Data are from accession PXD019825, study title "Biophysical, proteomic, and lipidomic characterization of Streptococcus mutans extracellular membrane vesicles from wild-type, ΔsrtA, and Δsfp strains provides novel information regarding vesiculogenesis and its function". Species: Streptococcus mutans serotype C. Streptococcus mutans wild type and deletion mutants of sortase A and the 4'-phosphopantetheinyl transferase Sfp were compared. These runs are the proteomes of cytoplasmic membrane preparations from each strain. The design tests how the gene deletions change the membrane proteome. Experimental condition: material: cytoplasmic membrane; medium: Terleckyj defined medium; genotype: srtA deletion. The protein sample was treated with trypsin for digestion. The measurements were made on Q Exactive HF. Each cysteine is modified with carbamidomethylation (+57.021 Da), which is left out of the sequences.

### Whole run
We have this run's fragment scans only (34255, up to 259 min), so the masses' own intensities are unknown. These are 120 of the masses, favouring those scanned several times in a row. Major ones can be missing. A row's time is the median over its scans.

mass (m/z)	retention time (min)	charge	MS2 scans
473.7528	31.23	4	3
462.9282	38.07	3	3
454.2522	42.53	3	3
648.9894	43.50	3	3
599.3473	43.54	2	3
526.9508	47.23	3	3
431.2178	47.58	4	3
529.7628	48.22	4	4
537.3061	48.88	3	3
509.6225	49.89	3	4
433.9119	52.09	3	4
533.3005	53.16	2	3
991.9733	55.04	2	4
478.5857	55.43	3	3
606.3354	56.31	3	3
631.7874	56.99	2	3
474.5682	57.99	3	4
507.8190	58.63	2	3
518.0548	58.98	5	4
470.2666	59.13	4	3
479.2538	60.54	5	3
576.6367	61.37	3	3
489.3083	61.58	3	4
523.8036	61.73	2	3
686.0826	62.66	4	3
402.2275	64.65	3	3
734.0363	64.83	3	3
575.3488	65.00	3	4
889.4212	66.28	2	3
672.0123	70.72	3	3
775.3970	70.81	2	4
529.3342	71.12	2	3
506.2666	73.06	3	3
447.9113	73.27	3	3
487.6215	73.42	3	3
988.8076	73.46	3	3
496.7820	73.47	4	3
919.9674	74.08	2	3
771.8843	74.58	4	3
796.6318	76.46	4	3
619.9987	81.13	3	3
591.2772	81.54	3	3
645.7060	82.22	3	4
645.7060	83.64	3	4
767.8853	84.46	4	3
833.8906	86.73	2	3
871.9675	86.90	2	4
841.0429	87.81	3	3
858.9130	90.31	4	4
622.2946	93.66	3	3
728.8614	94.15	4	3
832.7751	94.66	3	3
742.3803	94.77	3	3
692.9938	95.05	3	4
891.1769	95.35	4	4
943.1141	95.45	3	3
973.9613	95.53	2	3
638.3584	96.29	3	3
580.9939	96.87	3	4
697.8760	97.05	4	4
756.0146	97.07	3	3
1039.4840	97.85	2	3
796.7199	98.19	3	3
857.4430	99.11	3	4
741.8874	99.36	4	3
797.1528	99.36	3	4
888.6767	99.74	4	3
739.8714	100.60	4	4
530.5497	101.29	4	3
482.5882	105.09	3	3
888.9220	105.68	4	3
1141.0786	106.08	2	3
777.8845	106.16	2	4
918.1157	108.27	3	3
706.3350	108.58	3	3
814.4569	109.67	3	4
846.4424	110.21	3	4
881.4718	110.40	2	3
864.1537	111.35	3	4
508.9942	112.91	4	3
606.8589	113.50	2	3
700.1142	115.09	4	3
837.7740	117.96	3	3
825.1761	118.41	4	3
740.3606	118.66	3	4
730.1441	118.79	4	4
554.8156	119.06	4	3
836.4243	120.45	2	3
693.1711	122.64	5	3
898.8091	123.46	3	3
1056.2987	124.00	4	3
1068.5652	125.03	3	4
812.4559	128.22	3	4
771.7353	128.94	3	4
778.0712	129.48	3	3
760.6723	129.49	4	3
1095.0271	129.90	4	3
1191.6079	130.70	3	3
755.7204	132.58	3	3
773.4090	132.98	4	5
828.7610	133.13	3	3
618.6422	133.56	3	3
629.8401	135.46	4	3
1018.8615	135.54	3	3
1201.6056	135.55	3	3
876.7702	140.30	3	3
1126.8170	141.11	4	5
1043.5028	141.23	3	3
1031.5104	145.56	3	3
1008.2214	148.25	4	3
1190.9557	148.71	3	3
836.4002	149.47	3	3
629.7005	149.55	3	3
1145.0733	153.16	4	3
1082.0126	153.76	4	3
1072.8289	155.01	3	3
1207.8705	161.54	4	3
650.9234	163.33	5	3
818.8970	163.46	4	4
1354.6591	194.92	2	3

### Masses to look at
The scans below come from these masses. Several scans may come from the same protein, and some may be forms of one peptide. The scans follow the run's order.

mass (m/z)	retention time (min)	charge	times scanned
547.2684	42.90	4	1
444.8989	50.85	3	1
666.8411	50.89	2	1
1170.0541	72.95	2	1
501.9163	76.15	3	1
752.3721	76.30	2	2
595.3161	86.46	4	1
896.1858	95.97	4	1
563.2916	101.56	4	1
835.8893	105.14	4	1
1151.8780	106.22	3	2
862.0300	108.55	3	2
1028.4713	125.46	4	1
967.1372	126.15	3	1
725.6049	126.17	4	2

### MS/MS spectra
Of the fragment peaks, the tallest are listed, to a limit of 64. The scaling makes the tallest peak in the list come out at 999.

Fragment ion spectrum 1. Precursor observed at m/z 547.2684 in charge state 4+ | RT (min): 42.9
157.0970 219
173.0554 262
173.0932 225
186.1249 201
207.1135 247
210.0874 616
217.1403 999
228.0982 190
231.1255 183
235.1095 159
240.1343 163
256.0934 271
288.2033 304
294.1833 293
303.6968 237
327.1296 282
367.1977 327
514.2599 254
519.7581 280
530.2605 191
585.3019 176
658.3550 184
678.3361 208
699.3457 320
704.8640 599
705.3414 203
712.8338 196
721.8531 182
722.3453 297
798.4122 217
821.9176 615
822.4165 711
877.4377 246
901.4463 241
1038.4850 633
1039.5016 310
Annotated peaks:
- y(3), 367.20
- y(4), 530.26
- y(5), 658.36
- y(7), 901.45
- y(8)^2+, 519.76
- y(11)^2+, 704.86
- y(13)^2+, 821.92
- b(2), 173.06
- y(14)-NH3^2+, 877.44
- b(3)-H2O, 256.09
- b(4)-H2O, 327.13
- y(13)^2+ iso1, 822.42
Rank 1: N[Deamidated]GTAAQSFLEKHQDKYGYK
Confidence: 0.90
Alternatives: none found

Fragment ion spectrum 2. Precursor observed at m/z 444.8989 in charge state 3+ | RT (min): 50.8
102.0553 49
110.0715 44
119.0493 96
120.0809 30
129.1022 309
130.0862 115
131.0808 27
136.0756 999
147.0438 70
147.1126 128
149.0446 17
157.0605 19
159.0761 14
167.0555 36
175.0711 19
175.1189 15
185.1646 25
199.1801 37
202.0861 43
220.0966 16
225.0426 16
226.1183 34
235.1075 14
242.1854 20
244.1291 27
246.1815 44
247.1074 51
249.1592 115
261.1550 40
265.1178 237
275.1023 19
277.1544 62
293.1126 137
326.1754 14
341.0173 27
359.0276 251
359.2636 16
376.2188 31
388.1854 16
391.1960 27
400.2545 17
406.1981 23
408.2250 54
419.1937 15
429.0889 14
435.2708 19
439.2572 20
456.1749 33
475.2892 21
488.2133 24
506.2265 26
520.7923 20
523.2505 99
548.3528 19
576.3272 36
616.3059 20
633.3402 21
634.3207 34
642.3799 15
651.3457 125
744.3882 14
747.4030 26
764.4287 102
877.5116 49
Annotated peaks:
- y(1), 147.11
- y(2), 261.16
- y(2)^2+, 131.08
- y(3), 408.23
- y(4), 523.25
- y(5), 651.35
- y(5)^2+, 326.18
- y(6), 764.43
- y(7), 877.51
- y(7)^2+, 439.26
- y(8)^2+, 520.79
- b(2), 293.11
- b(3), 456.17
- y(1)-H2O, 129.10
- y(1)-NH3, 130.09
- y(2)-NH3, 244.13
- y(3)-NH3, 391.20
- y(4)-NH3, 506.23
- y(5)-H2O, 633.34
- y(5)-NH3, 634.32
- y(6)-NH3, 747.40
- b(2)-H2O, 275.10
- a(2), 265.12
- internal-IK, 242.19
- internal-YL-CO, 249.16
- internal-YL, 277.15
- internal-EYL-H2O, 388.19
- internal-EYL, 406.20
- imm E, 102.06
- imm F, 120.08
- imm Y, 136.08
Rank 1: YEYLIKDFNK
Confidence: 0.99
Alternatives: none found

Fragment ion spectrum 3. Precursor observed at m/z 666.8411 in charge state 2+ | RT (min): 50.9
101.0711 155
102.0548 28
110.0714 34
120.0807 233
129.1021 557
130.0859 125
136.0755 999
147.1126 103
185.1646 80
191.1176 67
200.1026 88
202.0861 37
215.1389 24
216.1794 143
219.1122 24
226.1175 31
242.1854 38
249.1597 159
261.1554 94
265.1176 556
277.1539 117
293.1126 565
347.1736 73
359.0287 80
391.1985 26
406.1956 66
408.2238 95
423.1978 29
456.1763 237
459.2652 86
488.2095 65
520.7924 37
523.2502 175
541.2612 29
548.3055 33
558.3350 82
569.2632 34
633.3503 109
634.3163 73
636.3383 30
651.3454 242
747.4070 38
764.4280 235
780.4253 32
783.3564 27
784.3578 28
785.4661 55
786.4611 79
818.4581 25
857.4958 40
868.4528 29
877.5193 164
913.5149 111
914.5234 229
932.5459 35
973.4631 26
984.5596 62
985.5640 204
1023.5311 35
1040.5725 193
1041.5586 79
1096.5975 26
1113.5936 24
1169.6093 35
Same neutral mass as scan 2, at another charge and at about the same time. The peaks in common include scan 2's y(1), y(2), y(3), y(4), y(5), y(6), y(7) and y(8)^2+.
Annotated peaks:
- y(1), 147.11
- y(2), 261.16
- y(3), 408.22
- y(4), 523.25
- y(5), 651.35
- y(6), 764.43
- y(7), 877.52
- y(8), 1040.57
- y(8)^2+, 520.79
- y(9), 1169.61
- b(2), 293.11
- b(3), 456.18
- b(4), 569.26
- y(1)-H2O, 129.10
- y(1)-NH3, 130.09
- y(3)-NH3, 391.20
- y(5)-NH3, 634.32
- y(6)-NH3, 747.41
- a(2), 265.12
- a(4), 541.26
- internal-IK, 242.19
- internal-YL-CO, 249.16
- internal-YL, 277.15
- internal-EYL, 406.20
- imm E, 102.05
- imm F, 120.08
- imm Y, 136.08
Rank 1: YEYLIKDFNK
Confidence: 0.90
Alternatives: none found
Likely co-fragmented peptide: FAQAGANIVLNGR/2 at m/z 665.86, with b(2) 219.11, b(3) 347.17, y(4) 459.27, y(5) 558.34, y(7) 785.47, y(9) 913.51, y(10) 984.56

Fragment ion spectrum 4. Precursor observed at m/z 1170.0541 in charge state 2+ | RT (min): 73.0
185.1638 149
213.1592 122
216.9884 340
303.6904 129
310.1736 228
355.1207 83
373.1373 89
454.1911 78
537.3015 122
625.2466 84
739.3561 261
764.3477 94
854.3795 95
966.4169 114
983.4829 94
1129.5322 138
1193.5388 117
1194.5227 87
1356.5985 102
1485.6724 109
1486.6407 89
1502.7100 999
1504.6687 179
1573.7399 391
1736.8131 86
Annotated peaks:
- y(2), 310.17
- y(4), 537.30
- y(6), 739.36
- y(7), 854.38
- y(9), 1129.53
- y(12), 1502.71
- y(13), 1573.74
- y(14), 1736.81
- b(2), 213.16
- y(12)-NH3, 1485.67
- a(2), 185.16
Rank 1: IVSDSTYAPFEFKDSDQVYK
Confidence: 0.90
Alternatives: none found

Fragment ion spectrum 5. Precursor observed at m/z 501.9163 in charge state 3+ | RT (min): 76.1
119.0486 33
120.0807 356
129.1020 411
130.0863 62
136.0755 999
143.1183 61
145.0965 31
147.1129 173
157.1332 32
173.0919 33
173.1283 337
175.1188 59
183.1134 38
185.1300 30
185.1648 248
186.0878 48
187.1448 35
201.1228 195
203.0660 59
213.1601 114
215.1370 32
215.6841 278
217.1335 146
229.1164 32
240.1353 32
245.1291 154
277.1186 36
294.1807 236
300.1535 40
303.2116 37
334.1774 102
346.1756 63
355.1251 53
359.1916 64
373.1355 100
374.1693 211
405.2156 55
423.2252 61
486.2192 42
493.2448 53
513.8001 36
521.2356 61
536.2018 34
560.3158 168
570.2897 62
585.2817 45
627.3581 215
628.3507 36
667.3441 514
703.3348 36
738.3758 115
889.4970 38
Compared with scan 4, the neutral mass is about 835.37 Da lighter. Shared peaks include scan 4's b(2). Moved by the same mass: that scan's y(12) to 667.34 (y(5) here), y(13) to 738.38 (y(6) here).
Annotated peaks:
- y(1), 147.11
- y(2), 294.18
- y(3), 423.23
- y(4), 570.29
- y(5), 667.34
- y(5)^2+, 334.18
- y(6), 738.38
- b(2), 213.16
- y(1)-H2O, 129.10
- y(1)-NH3, 130.09
- y(3)-H2O, 405.22
- y(8)-NH3^2+, 493.24
- b(6)-H2O, 585.28
- a(2), 185.16
- internal-SD, 203.07
- internal-PF-CO, 217.13
- internal-PF, 245.13
- internal-FE, 277.12
- internal-PFE, 374.17
- internal-PFEF, 521.24
- imm F, 120.08
- imm Y, 136.08
Rank 1: IVSDSTYAPFEFK
Confidence: 0.99
Alternatives: none found

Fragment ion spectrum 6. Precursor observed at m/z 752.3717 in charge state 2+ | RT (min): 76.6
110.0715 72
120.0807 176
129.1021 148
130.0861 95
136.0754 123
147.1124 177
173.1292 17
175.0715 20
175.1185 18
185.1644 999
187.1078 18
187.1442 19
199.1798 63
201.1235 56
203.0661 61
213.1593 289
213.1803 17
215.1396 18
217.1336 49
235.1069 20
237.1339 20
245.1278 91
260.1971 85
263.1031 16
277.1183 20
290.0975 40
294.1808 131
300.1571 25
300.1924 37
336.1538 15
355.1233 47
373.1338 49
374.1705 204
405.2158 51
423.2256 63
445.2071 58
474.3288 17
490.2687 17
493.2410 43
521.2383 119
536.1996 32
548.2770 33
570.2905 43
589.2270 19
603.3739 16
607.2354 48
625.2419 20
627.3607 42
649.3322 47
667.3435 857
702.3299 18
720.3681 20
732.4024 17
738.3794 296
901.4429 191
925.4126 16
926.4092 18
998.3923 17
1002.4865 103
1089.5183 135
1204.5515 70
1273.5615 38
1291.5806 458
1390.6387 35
The same neutral mass as scan 5, at another charge and at about the same time. Recurring here: scan 5's b(2), y(1), y(2), y(3), y(4), y(5) and y(6).
Annotated peaks:
- y(1), 147.11
- y(2), 294.18
- y(3), 423.23
- y(4), 570.29
- y(5), 667.34
- y(6), 738.38
- y(7), 901.44
- y(8), 1002.49
- y(9), 1089.52
- y(10), 1204.55
- y(11), 1291.58
- y(12), 1390.64
- b(2), 213.16
- b(3), 300.19
- y(1)-H2O, 129.10
- y(1)-NH3, 130.09
- y(3)-H2O, 405.22
- y(5)-H2O, 649.33
- y(6)-H2O, 720.37
- y(8)-NH3^2+, 493.24
- y(11)-H2O, 1273.56
- a(2), 185.16
- internal-SD-CO, 175.07
- internal-VS, 187.11
- internal-SD, 203.07
- internal-PF-CO, 217.13
- internal-YA, 235.11
- internal-PF, 245.13
- internal-FE, 277.12
- internal-SDS, 290.10
- internal-TYA, 336.15
- internal-PFE, 374.17
- internal-APFE, 445.21
- internal-PFEF, 521.24
- imm F, 120.08
- imm Y, 136.08
Rank 1: IVSDSTYAPFEFK
Confidence: 0.99
Alternatives: none found

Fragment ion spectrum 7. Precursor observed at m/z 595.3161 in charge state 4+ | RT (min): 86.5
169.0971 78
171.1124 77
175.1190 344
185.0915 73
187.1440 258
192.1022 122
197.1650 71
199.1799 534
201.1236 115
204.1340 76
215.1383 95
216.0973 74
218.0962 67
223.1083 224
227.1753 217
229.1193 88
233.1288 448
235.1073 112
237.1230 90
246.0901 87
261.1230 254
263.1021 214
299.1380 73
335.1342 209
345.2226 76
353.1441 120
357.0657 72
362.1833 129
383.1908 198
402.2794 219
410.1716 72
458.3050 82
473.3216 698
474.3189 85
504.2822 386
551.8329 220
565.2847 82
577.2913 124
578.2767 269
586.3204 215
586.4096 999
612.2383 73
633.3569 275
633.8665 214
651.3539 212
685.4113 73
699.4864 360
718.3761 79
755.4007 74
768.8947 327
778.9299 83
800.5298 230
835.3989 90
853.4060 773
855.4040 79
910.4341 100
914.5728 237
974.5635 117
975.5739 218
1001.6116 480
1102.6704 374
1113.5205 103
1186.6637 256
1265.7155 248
Annotated peaks:
- y(3), 402.28
- y(4), 473.32
- y(5), 586.41
- y(6), 699.49
- y(7), 800.53
- y(8), 914.57
- y(9), 1001.61
- y(10), 1102.67
- y(10)^2+, 551.83
- y(11), 1265.72
- y(11)^2+, 633.36
- b(4), 504.28
- b(5), 651.35
- b(7), 853.41
- b(9), 1113.52
- b(7)-H2O, 835.40
- internal-AV, 171.11
- internal-TL-CO, 187.14
- internal-LL-CO, 199.18
- internal-TL, 215.14
- internal-NT, 216.10
- internal-LL, 227.18
- internal-PY-CO, 233.13
- internal-FS, 235.11
- internal-PY, 261.12
- internal-FD, 263.10
- internal-FDF, 410.17
Rank 1: KIFDFSDPYYTSNTLLAVRK
Confidence: 0.99
Alternatives: none found

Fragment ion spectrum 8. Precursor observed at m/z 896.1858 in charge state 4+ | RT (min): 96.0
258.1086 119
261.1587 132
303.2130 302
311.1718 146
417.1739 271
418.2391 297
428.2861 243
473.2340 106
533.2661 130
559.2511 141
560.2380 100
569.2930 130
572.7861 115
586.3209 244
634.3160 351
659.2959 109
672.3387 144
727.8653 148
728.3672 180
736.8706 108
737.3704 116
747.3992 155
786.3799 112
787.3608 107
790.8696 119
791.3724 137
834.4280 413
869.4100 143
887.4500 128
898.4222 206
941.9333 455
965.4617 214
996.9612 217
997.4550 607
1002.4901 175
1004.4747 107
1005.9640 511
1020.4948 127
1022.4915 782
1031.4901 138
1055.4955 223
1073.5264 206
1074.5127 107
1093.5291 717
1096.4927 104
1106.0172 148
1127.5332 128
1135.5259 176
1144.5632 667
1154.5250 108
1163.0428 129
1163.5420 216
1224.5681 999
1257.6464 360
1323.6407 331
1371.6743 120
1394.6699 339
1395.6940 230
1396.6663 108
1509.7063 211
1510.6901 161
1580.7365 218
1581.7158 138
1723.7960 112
Annotated peaks:
- y(2), 303.21
- y(3), 418.24
- y(4), 533.27
- y(5), 634.32
- y(6), 747.40
- y(7), 834.43
- y(8), 965.46
- y(9), 1022.49
- y(10), 1093.53
- y(11), 1224.57
- y(12), 1323.64
- y(13), 1394.67
- y(14), 1509.71
- y(15), 1580.74
- y(15)^2+, 790.87
- y(17)^2+, 898.42
- y(18)^2+, 941.93
- y(19)^2+, 1005.96
- y(20)^2+, 1055.50
- y(21)^2+, 1106.02
- y(22)^2+, 1163.04
- b(5), 586.32
- b(8), 887.45
- b(9), 1002.49
- b(10), 1073.53
- b(11), 1144.56
- b(11)^2+, 572.79
- b(12), 1257.65
- b(13), 1371.67
- b(14)^2+, 736.87
- y(9)-H2O, 1004.47
- y(19)-H2O^2+, 996.96
- y(19)-NH3^2+, 997.46
- y(22)-NH3^2+, 1154.53
- b(5)-NH3, 569.29
- b(11)-NH3, 1127.53
- b(14)-H2O^2+, 727.87
- b(14)-NH3^2+, 728.37
- internal-DAA, 258.11
- internal-PGFD, 417.17
- internal-KTEN, 473.23
- internal-PGFDAA, 559.25
- b(14)^2+ iso1, 737.37
- y(15)^2+ iso1, 791.37
- y(22)^2+ iso1, 1163.54
Rank 1: IKTENPGFDAALNTVQSSQADAVMAGMSITDDRK
Confidence: 0.99
Alternatives: none found

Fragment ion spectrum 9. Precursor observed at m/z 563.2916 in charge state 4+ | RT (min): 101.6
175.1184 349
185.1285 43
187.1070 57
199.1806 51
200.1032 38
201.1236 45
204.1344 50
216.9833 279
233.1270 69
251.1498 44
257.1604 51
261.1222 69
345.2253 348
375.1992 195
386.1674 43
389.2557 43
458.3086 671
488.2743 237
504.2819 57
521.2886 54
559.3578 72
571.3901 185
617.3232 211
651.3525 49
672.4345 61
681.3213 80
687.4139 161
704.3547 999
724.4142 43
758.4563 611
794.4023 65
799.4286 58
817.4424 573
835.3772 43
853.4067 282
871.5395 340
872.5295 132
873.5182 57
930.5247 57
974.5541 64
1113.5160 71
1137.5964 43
Compared with scan 7, the neutral mass is about 128.10 Da lighter. Shared peaks include scan 7's b(4), b(5), b(7) and b(9). Moved by the same mass: scan 7's y(4) to 345.23 (y(3) here), y(5) to 458.31 (y(4) here), y(6) to 571.39 (y(5) here), y(7) to 672.43 (y(6) here), y(9) to 873.52 (y(8) here).
Annotated peaks:
- y(1), 175.12
- y(3), 345.23
- y(4), 458.31
- y(5), 571.39
- y(6), 672.43
- y(8), 873.52
- y(9), 974.55
- b(3), 389.26
- b(4), 504.28
- b(5), 651.35
- b(7), 853.41
- b(9), 1113.52
- y(2)-NH3, 257.16
Rank 1: KIFDFSDPYYTSNTLLAVR
Confidence: 0.99
Alternatives: none found
Likely co-fragmented peptide: KFLVAQALLSELAER/3 at m/z 563.33, with y(3) 375.20, b(5) 559.36, y(5) 617.32, b(6) 687.41, y(6) 704.35, b(7) 758.46, y(7) 817.44, b(8) 871.54, y(8) 930.52

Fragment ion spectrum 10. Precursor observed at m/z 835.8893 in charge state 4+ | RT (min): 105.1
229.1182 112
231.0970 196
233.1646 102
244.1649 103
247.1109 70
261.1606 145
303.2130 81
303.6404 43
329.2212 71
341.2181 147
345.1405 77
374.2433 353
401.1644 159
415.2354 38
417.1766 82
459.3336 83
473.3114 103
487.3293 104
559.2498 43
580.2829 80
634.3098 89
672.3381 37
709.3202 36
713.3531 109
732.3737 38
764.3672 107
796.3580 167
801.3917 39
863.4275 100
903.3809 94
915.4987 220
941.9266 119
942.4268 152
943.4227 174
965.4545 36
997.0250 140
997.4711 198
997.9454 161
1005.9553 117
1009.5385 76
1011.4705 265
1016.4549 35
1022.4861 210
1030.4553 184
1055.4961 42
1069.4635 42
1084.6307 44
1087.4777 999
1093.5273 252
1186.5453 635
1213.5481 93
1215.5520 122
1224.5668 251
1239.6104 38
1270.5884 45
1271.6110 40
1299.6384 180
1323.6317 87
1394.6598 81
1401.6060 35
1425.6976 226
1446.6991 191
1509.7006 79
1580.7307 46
Against scan 8, this peptide measures about 241.19 Da lighter. Shared peaks include that scan's y(11), y(12), y(13), y(14), y(15), y(18)^2+, y(19)^2+ and y(20)^2+. Moved by the same mass: that scan's b(5) to 345.14 (b(3) here), b(11) to 903.38 (b(9) here), b(12) to 1016.45 (b(10) here).
Annotated peaks:
- y(2), 303.21
- y(5), 634.31
- y(8), 965.45
- y(9), 1022.49
- y(10), 1093.53
- y(11), 1224.57
- y(12), 1323.63
- y(13), 1394.66
- y(14), 1509.70
- y(15), 1580.73
- y(18)^2+, 941.93
- y(19)^2+, 1005.96
- y(20)^2+, 1055.50
- b(2), 231.10
- b(3), 345.14
- b(9), 903.38
- b(10), 1016.45
- b(12)-H2O, 1213.55
- internal-PGFD, 417.18
- internal-PGFDAA, 559.25
- y(18)^2+ iso1, 942.43
Rank 1: TENPGFDAALNTVQSSQADAVMAGMSITDDRK
Confidence: 0.99
Alternatives: none found

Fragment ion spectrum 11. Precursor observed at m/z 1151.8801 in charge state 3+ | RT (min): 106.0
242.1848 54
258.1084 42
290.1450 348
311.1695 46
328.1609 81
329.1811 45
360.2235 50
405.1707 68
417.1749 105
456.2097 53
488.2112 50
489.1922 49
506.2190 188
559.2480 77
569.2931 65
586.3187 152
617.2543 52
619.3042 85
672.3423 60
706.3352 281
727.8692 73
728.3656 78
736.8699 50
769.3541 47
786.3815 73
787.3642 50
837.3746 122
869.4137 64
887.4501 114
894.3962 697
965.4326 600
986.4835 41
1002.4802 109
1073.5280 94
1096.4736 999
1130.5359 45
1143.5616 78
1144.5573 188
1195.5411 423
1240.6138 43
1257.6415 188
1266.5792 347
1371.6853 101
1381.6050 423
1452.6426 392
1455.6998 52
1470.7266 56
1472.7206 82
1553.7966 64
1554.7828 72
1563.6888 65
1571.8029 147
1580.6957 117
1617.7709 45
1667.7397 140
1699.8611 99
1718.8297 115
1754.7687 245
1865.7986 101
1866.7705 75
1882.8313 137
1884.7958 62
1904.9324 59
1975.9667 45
Against scan 8, this peptide measures about 128.10 Da lighter. Recurring here: that scan's b(5), b(9), b(10), b(11), b(12), b(13) and b(14)^2+. Moved by the same mass: scan 8's y(3) to 290.15 (y(2) here), y(4) to 405.17 (y(3) here), y(5) to 506.22 (y(4) here), y(6) to 619.30 (y(5) here), y(7) to 706.34 (y(6) here).
Annotated peaks:
- y(2), 290.15
- y(3), 405.17
- y(4), 506.22
- y(5), 619.30
- y(6), 706.34
- y(7), 837.37
- y(8), 894.40
- y(9), 965.43
- y(10), 1096.47
- y(11), 1195.54
- y(12), 1266.58
- y(13), 1381.61
- y(14), 1452.64
- y(15), 1580.70
- y(16), 1667.74
- y(17), 1754.77
- y(18), 1882.83
- b(2), 242.18
- b(5), 586.32
- b(9), 1002.48
- b(10), 1073.53
- b(11), 1144.56
- b(12), 1257.64
- b(13), 1371.69
- b(14), 1472.72
- b(14)^2+, 736.87
- b(15), 1571.80
- b(16), 1699.86
- y(4)-H2O, 488.21
- y(4)-NH3, 489.19
- y(18)-NH3, 1865.80
- b(5)-NH3, 569.29
- b(12)-NH3, 1240.61
- b(14)-NH3, 1455.70
- b(14)-H2O^2+, 727.87
- b(15)-H2O, 1553.80
- b(15)-NH3, 1554.78
- internal-DAA, 258.11
- internal-LNT-H2O, 311.17
- internal-LNT, 329.18
- internal-PGFD, 417.17
- internal-PGFDAA, 559.25
- b(14)-H2O^2+ iso1, 728.37
Rank 1: IKTENPGFDAALNTVQSSQADAVMAGMSITDDR
Confidence: 0.99
Alternatives: none found

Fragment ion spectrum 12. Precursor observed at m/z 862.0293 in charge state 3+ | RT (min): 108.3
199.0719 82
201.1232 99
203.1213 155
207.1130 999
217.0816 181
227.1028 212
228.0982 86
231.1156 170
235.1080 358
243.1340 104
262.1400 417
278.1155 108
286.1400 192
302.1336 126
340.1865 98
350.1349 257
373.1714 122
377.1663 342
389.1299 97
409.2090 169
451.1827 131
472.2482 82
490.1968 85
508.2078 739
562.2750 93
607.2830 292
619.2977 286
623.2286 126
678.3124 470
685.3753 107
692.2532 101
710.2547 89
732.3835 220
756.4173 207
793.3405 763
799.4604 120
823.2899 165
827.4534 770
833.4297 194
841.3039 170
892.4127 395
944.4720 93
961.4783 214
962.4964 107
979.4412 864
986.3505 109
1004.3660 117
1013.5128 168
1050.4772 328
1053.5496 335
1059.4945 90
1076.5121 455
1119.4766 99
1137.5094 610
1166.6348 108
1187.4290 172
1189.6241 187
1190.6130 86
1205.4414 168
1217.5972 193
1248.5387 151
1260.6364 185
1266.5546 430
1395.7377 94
Annotated peaks:
- y(2), 262.14
- y(3), 377.17
- y(6), 678.31
- y(7), 793.34
- y(8), 892.41
- y(9), 979.44
- y(10), 1050.48
- y(11), 1137.51
- y(12), 1266.55
- b(2), 235.11
- b(3), 350.13
- b(4), 451.18
- b(5), 508.21
- b(6), 623.23
- b(8), 841.30
- b(9), 1004.37
- b(11), 1205.44
- y(12)-H2O, 1248.54
- b(5)-H2O, 490.20
- b(7)-H2O, 692.25
- b(8)-H2O, 823.29
- b(9)-H2O, 986.35
- b(11)-H2O, 1187.43
- a(2), 207.11
- internal-DT-H2O, 199.07
- internal-SL, 201.12
- internal-VM-CO, 203.12
- internal-DT, 217.08
- internal-VM, 231.12
- internal-LE, 243.13
- internal-YN, 278.12
- internal-VDA, 286.14
- internal-SVD, 302.13
- internal-ASVD, 373.17
- internal-DTGD, 389.13
Rank 1: SFDTGDSMYNSLESASVDAVMDDK
Confidence: 0.99
Alternatives: none found

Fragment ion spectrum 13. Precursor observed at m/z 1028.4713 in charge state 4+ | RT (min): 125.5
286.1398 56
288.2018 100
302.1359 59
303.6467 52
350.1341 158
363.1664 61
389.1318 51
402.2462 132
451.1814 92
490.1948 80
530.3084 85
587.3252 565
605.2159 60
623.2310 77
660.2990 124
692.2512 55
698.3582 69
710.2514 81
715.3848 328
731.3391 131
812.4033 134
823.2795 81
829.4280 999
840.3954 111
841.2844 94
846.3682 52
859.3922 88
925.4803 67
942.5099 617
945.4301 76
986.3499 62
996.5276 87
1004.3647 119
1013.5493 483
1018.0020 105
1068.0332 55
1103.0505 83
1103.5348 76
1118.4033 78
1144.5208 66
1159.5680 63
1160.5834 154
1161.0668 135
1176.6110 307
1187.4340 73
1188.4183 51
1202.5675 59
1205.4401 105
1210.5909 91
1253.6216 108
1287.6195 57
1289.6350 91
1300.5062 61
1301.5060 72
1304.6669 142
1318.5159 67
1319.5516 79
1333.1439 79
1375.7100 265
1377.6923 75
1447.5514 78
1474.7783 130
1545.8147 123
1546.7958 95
Against scan 12, this peptide measures about 1526.79 Da heavier. The peaks in common include that scan's b(3), b(4), b(6), b(9) and b(11).
Annotated peaks:
- y(2), 288.20
- y(3), 402.25
- y(4), 530.31
- y(5), 587.33
- y(6), 715.38
- y(7), 829.43
- y(8), 942.51
- y(9), 1013.55
- y(10), 1176.61
- y(11), 1304.67
- y(12), 1375.71
- y(13), 1474.78
- y(14), 1545.81
- y(18)^2+, 1018.00
- y(20)^2+, 1103.05
- y(21)^2+, 1160.58
- y(23)^2+, 1253.62
- b(3), 350.13
- b(4), 451.18
- b(6), 623.23
- b(9), 1004.36
- b(10), 1118.40
- b(11), 1205.44
- b(12), 1318.52
- b(13), 1447.55
- y(6)-NH3, 698.36
- y(7)-NH3, 812.40
- y(8)-NH3, 925.48
- y(9)-NH3, 996.53
- b(5)-H2O, 490.19
- b(6)-H2O, 605.22
- b(7)-H2O, 692.25
- b(9)-H2O, 986.35
- b(11)-H2O, 1187.43
- b(11)-NH3, 1188.42
- b(12)-H2O, 1300.51
- b(12)-NH3, 1301.51
- internal-VDA, 286.14
- internal-SVD, 302.14
- internal-AQY, 363.17
- internal-DTGD, 389.13
Rank 1: SFDTGDSMYNSLESASVDAVMDDKAVAQYAINQGQNLR
Confidence: 0.99
Alternatives: none found

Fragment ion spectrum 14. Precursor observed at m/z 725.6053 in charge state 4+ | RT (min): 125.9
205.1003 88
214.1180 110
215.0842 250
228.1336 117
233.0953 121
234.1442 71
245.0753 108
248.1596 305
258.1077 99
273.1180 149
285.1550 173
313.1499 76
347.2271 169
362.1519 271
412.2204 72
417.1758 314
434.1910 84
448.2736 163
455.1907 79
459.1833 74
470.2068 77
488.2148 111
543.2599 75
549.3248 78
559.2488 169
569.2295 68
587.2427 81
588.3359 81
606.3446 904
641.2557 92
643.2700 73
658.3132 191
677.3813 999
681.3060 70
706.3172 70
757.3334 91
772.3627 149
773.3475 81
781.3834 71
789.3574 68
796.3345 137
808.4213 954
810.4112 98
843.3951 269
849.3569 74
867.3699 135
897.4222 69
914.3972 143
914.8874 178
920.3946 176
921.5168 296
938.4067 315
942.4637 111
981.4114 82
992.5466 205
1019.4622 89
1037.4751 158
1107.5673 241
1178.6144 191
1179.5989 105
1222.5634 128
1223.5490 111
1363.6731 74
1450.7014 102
Annotated peaks:
- y(2), 248.16
- y(3), 347.23
- y(4), 448.27
- y(5), 549.32
- y(6), 606.34
- y(7), 677.38
- y(8), 808.42
- y(9), 921.52
- y(10), 992.55
- y(11), 1107.57
- y(12), 1178.61
- y(14), 1363.67
- y(15), 1450.70
- b(2), 233.10
- b(6), 681.31
- b(7), 796.33
- b(8), 867.37
- b(9), 938.41
- b(10), 1037.48
- b(12), 1222.56
- y(6)-H2O, 588.34
- y(16)-NH3^2+, 781.38
- b(2)-H2O, 215.08
- b(3)-H2O, 362.15
- b(8)-H2O, 849.36
- b(9)-H2O, 920.39
- b(10)-H2O, 1019.46
- a(2), 205.10
- internal-VN, 214.12
- internal-VQ, 228.13
- internal-DAA, 258.11
- internal-QSG, 273.12
- internal-AVN, 285.16
- internal-PGFD, 417.18
- internal-PGFDA, 488.21
- internal-PGFDAA, 559.25
Rank 1: MTFPGFDAAVNAVQSGQADALMAGTTVTK
Confidence: 0.99
Alternatives: none found

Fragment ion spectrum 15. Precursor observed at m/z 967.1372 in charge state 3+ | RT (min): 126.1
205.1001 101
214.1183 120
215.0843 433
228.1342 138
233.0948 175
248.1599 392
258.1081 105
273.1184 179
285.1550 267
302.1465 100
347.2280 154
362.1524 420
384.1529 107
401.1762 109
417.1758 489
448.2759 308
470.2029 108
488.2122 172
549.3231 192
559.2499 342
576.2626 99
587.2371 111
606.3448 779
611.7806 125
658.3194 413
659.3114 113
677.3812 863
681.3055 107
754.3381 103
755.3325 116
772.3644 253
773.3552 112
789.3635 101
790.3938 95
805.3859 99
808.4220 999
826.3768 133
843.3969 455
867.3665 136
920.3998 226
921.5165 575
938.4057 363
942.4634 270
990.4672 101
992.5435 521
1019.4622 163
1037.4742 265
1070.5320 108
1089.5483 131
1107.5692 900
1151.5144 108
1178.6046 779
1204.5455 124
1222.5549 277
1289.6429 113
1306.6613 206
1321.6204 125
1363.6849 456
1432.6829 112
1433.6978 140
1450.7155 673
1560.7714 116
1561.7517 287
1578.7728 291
Same neutral mass as scan 14, at another charge and at about the same time. The peaks in common include that scan's y(6), y(7), y(8), y(10), y(11), y(12), y(14) and y(15).
Annotated peaks:
- y(2), 248.16
- y(3), 347.23
- y(4), 448.28
- y(5), 549.32
- y(6), 606.34
- y(7), 677.38
- y(8), 808.42
- y(10), 992.54
- y(11), 1107.57
- y(12), 1178.60
- y(13), 1306.66
- y(14), 1363.68
- y(15), 1450.72
- y(16), 1578.77
- b(2), 233.09
- b(6), 681.31
- b(8), 867.37
- b(9), 938.41
- b(10), 1037.47
- b(11), 1151.51
- b(12), 1222.55
- b(13), 1321.62
- y(11)-H2O, 1089.55
- y(13)-NH3, 1289.64
- y(15)-NH3, 1433.70
- y(16)-H2O, 1560.77
- y(16)-NH3, 1561.75
- b(2)-H2O, 215.08
- b(3)-H2O, 362.15
- b(9)-H2O, 920.40
- b(10)-H2O, 1019.46
- b(12)-H2O, 1204.55
- a(2), 205.10
- internal-VN, 214.12
- internal-VQ, 228.13
- internal-DAA, 258.11
- internal-QSG, 273.12
- internal-AVN, 285.16
- internal-FPG, 302.15
- internal-QSGQ, 401.18
- internal-PGFD, 417.18
- internal-PGFDA, 488.21
- internal-PGFDAA, 559.25
Rank 1: MTFPGFDAAVNAVQSGQADALMAGTTVTK
Confidence: 0.99
Alternatives: none found

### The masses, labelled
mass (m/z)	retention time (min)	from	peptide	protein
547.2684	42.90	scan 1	N[Deamidated]GTAAQSFLEKHQDKYGYK	ABC transporter substrate-binding protein/permease (A0AAX1K5A2)
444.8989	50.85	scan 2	YEYLIKDFNK	ABC transporter substrate-binding protein/permease (A0AAX1K5A2)
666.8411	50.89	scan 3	YEYLIKDFNK	ABC transporter substrate-binding protein/permease (A0AAX1K5A2)
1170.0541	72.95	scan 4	IVSDSTYAPFEFKDSDQVYK	ABC transporter substrate-binding protein/permease (A0AAX1K5A2)
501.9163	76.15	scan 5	IVSDSTYAPFEFK	ABC transporter substrate-binding protein/permease (A0AAX1K5A2)
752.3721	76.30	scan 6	IVSDSTYAPFEFK	ABC transporter substrate-binding protein/permease (A0AAX1K5A2)
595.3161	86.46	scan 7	KIFDFSDPYYTSNTLLAVRK	ABC transporter substrate-binding protein/permease (A0AAX1K5A2)
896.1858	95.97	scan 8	IKTENPGFDAALNTVQSSQADAVMAGMSITDDRK	ABC transporter substrate-binding protein/permease (A0AAX1K5A2)
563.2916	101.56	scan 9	KIFDFSDPYYTSNTLLAVR	ABC transporter substrate-binding protein/permease (A0AAX1K5A2)
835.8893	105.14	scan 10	TENPGFDAALNTVQSSQADAVMAGMSITDDRK	ABC transporter substrate-binding protein/permease (A0AAX1K5A2)
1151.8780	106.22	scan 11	IKTENPGFDAALNTVQSSQADAVMAGMSITDDR	ABC transporter substrate-binding protein/permease (A0AAX1K5A2)
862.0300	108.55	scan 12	SFDTGDSMYNSLESASVDAVMDDK	ABC transporter substrate-binding protein/permease (A0AAX1K5A2)
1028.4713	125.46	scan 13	SFDTGDSMYNSLESASVDAVMDDKAVAQYAINQGQNLR	ABC transporter substrate-binding protein/permease (A0AAX1K5A2)
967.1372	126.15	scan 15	MTFPGFDAAVNAVQSGQADALMAGTTVTK	ABC transporter substrate-binding protein/permease (A0AAX1K5A2)
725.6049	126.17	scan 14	MTFPGFDAAVNAVQSGQADALMAGTTVTK	ABC transporter substrate-binding protein/permease (A0AAX1K5A2)

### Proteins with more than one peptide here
- Scans 1, 2, 3, 4, 5, 6, 7, 8, 9, 10, 11, 12, 13, 14 and 15: 12 peptides of ABC transporter substrate-binding protein/permease (IGS65_004085, A0AAX1K5A2). These scans cover residues 30-49, 69-97, 139-157, 160-197, 218-227 and 314-367 of its 728 residues.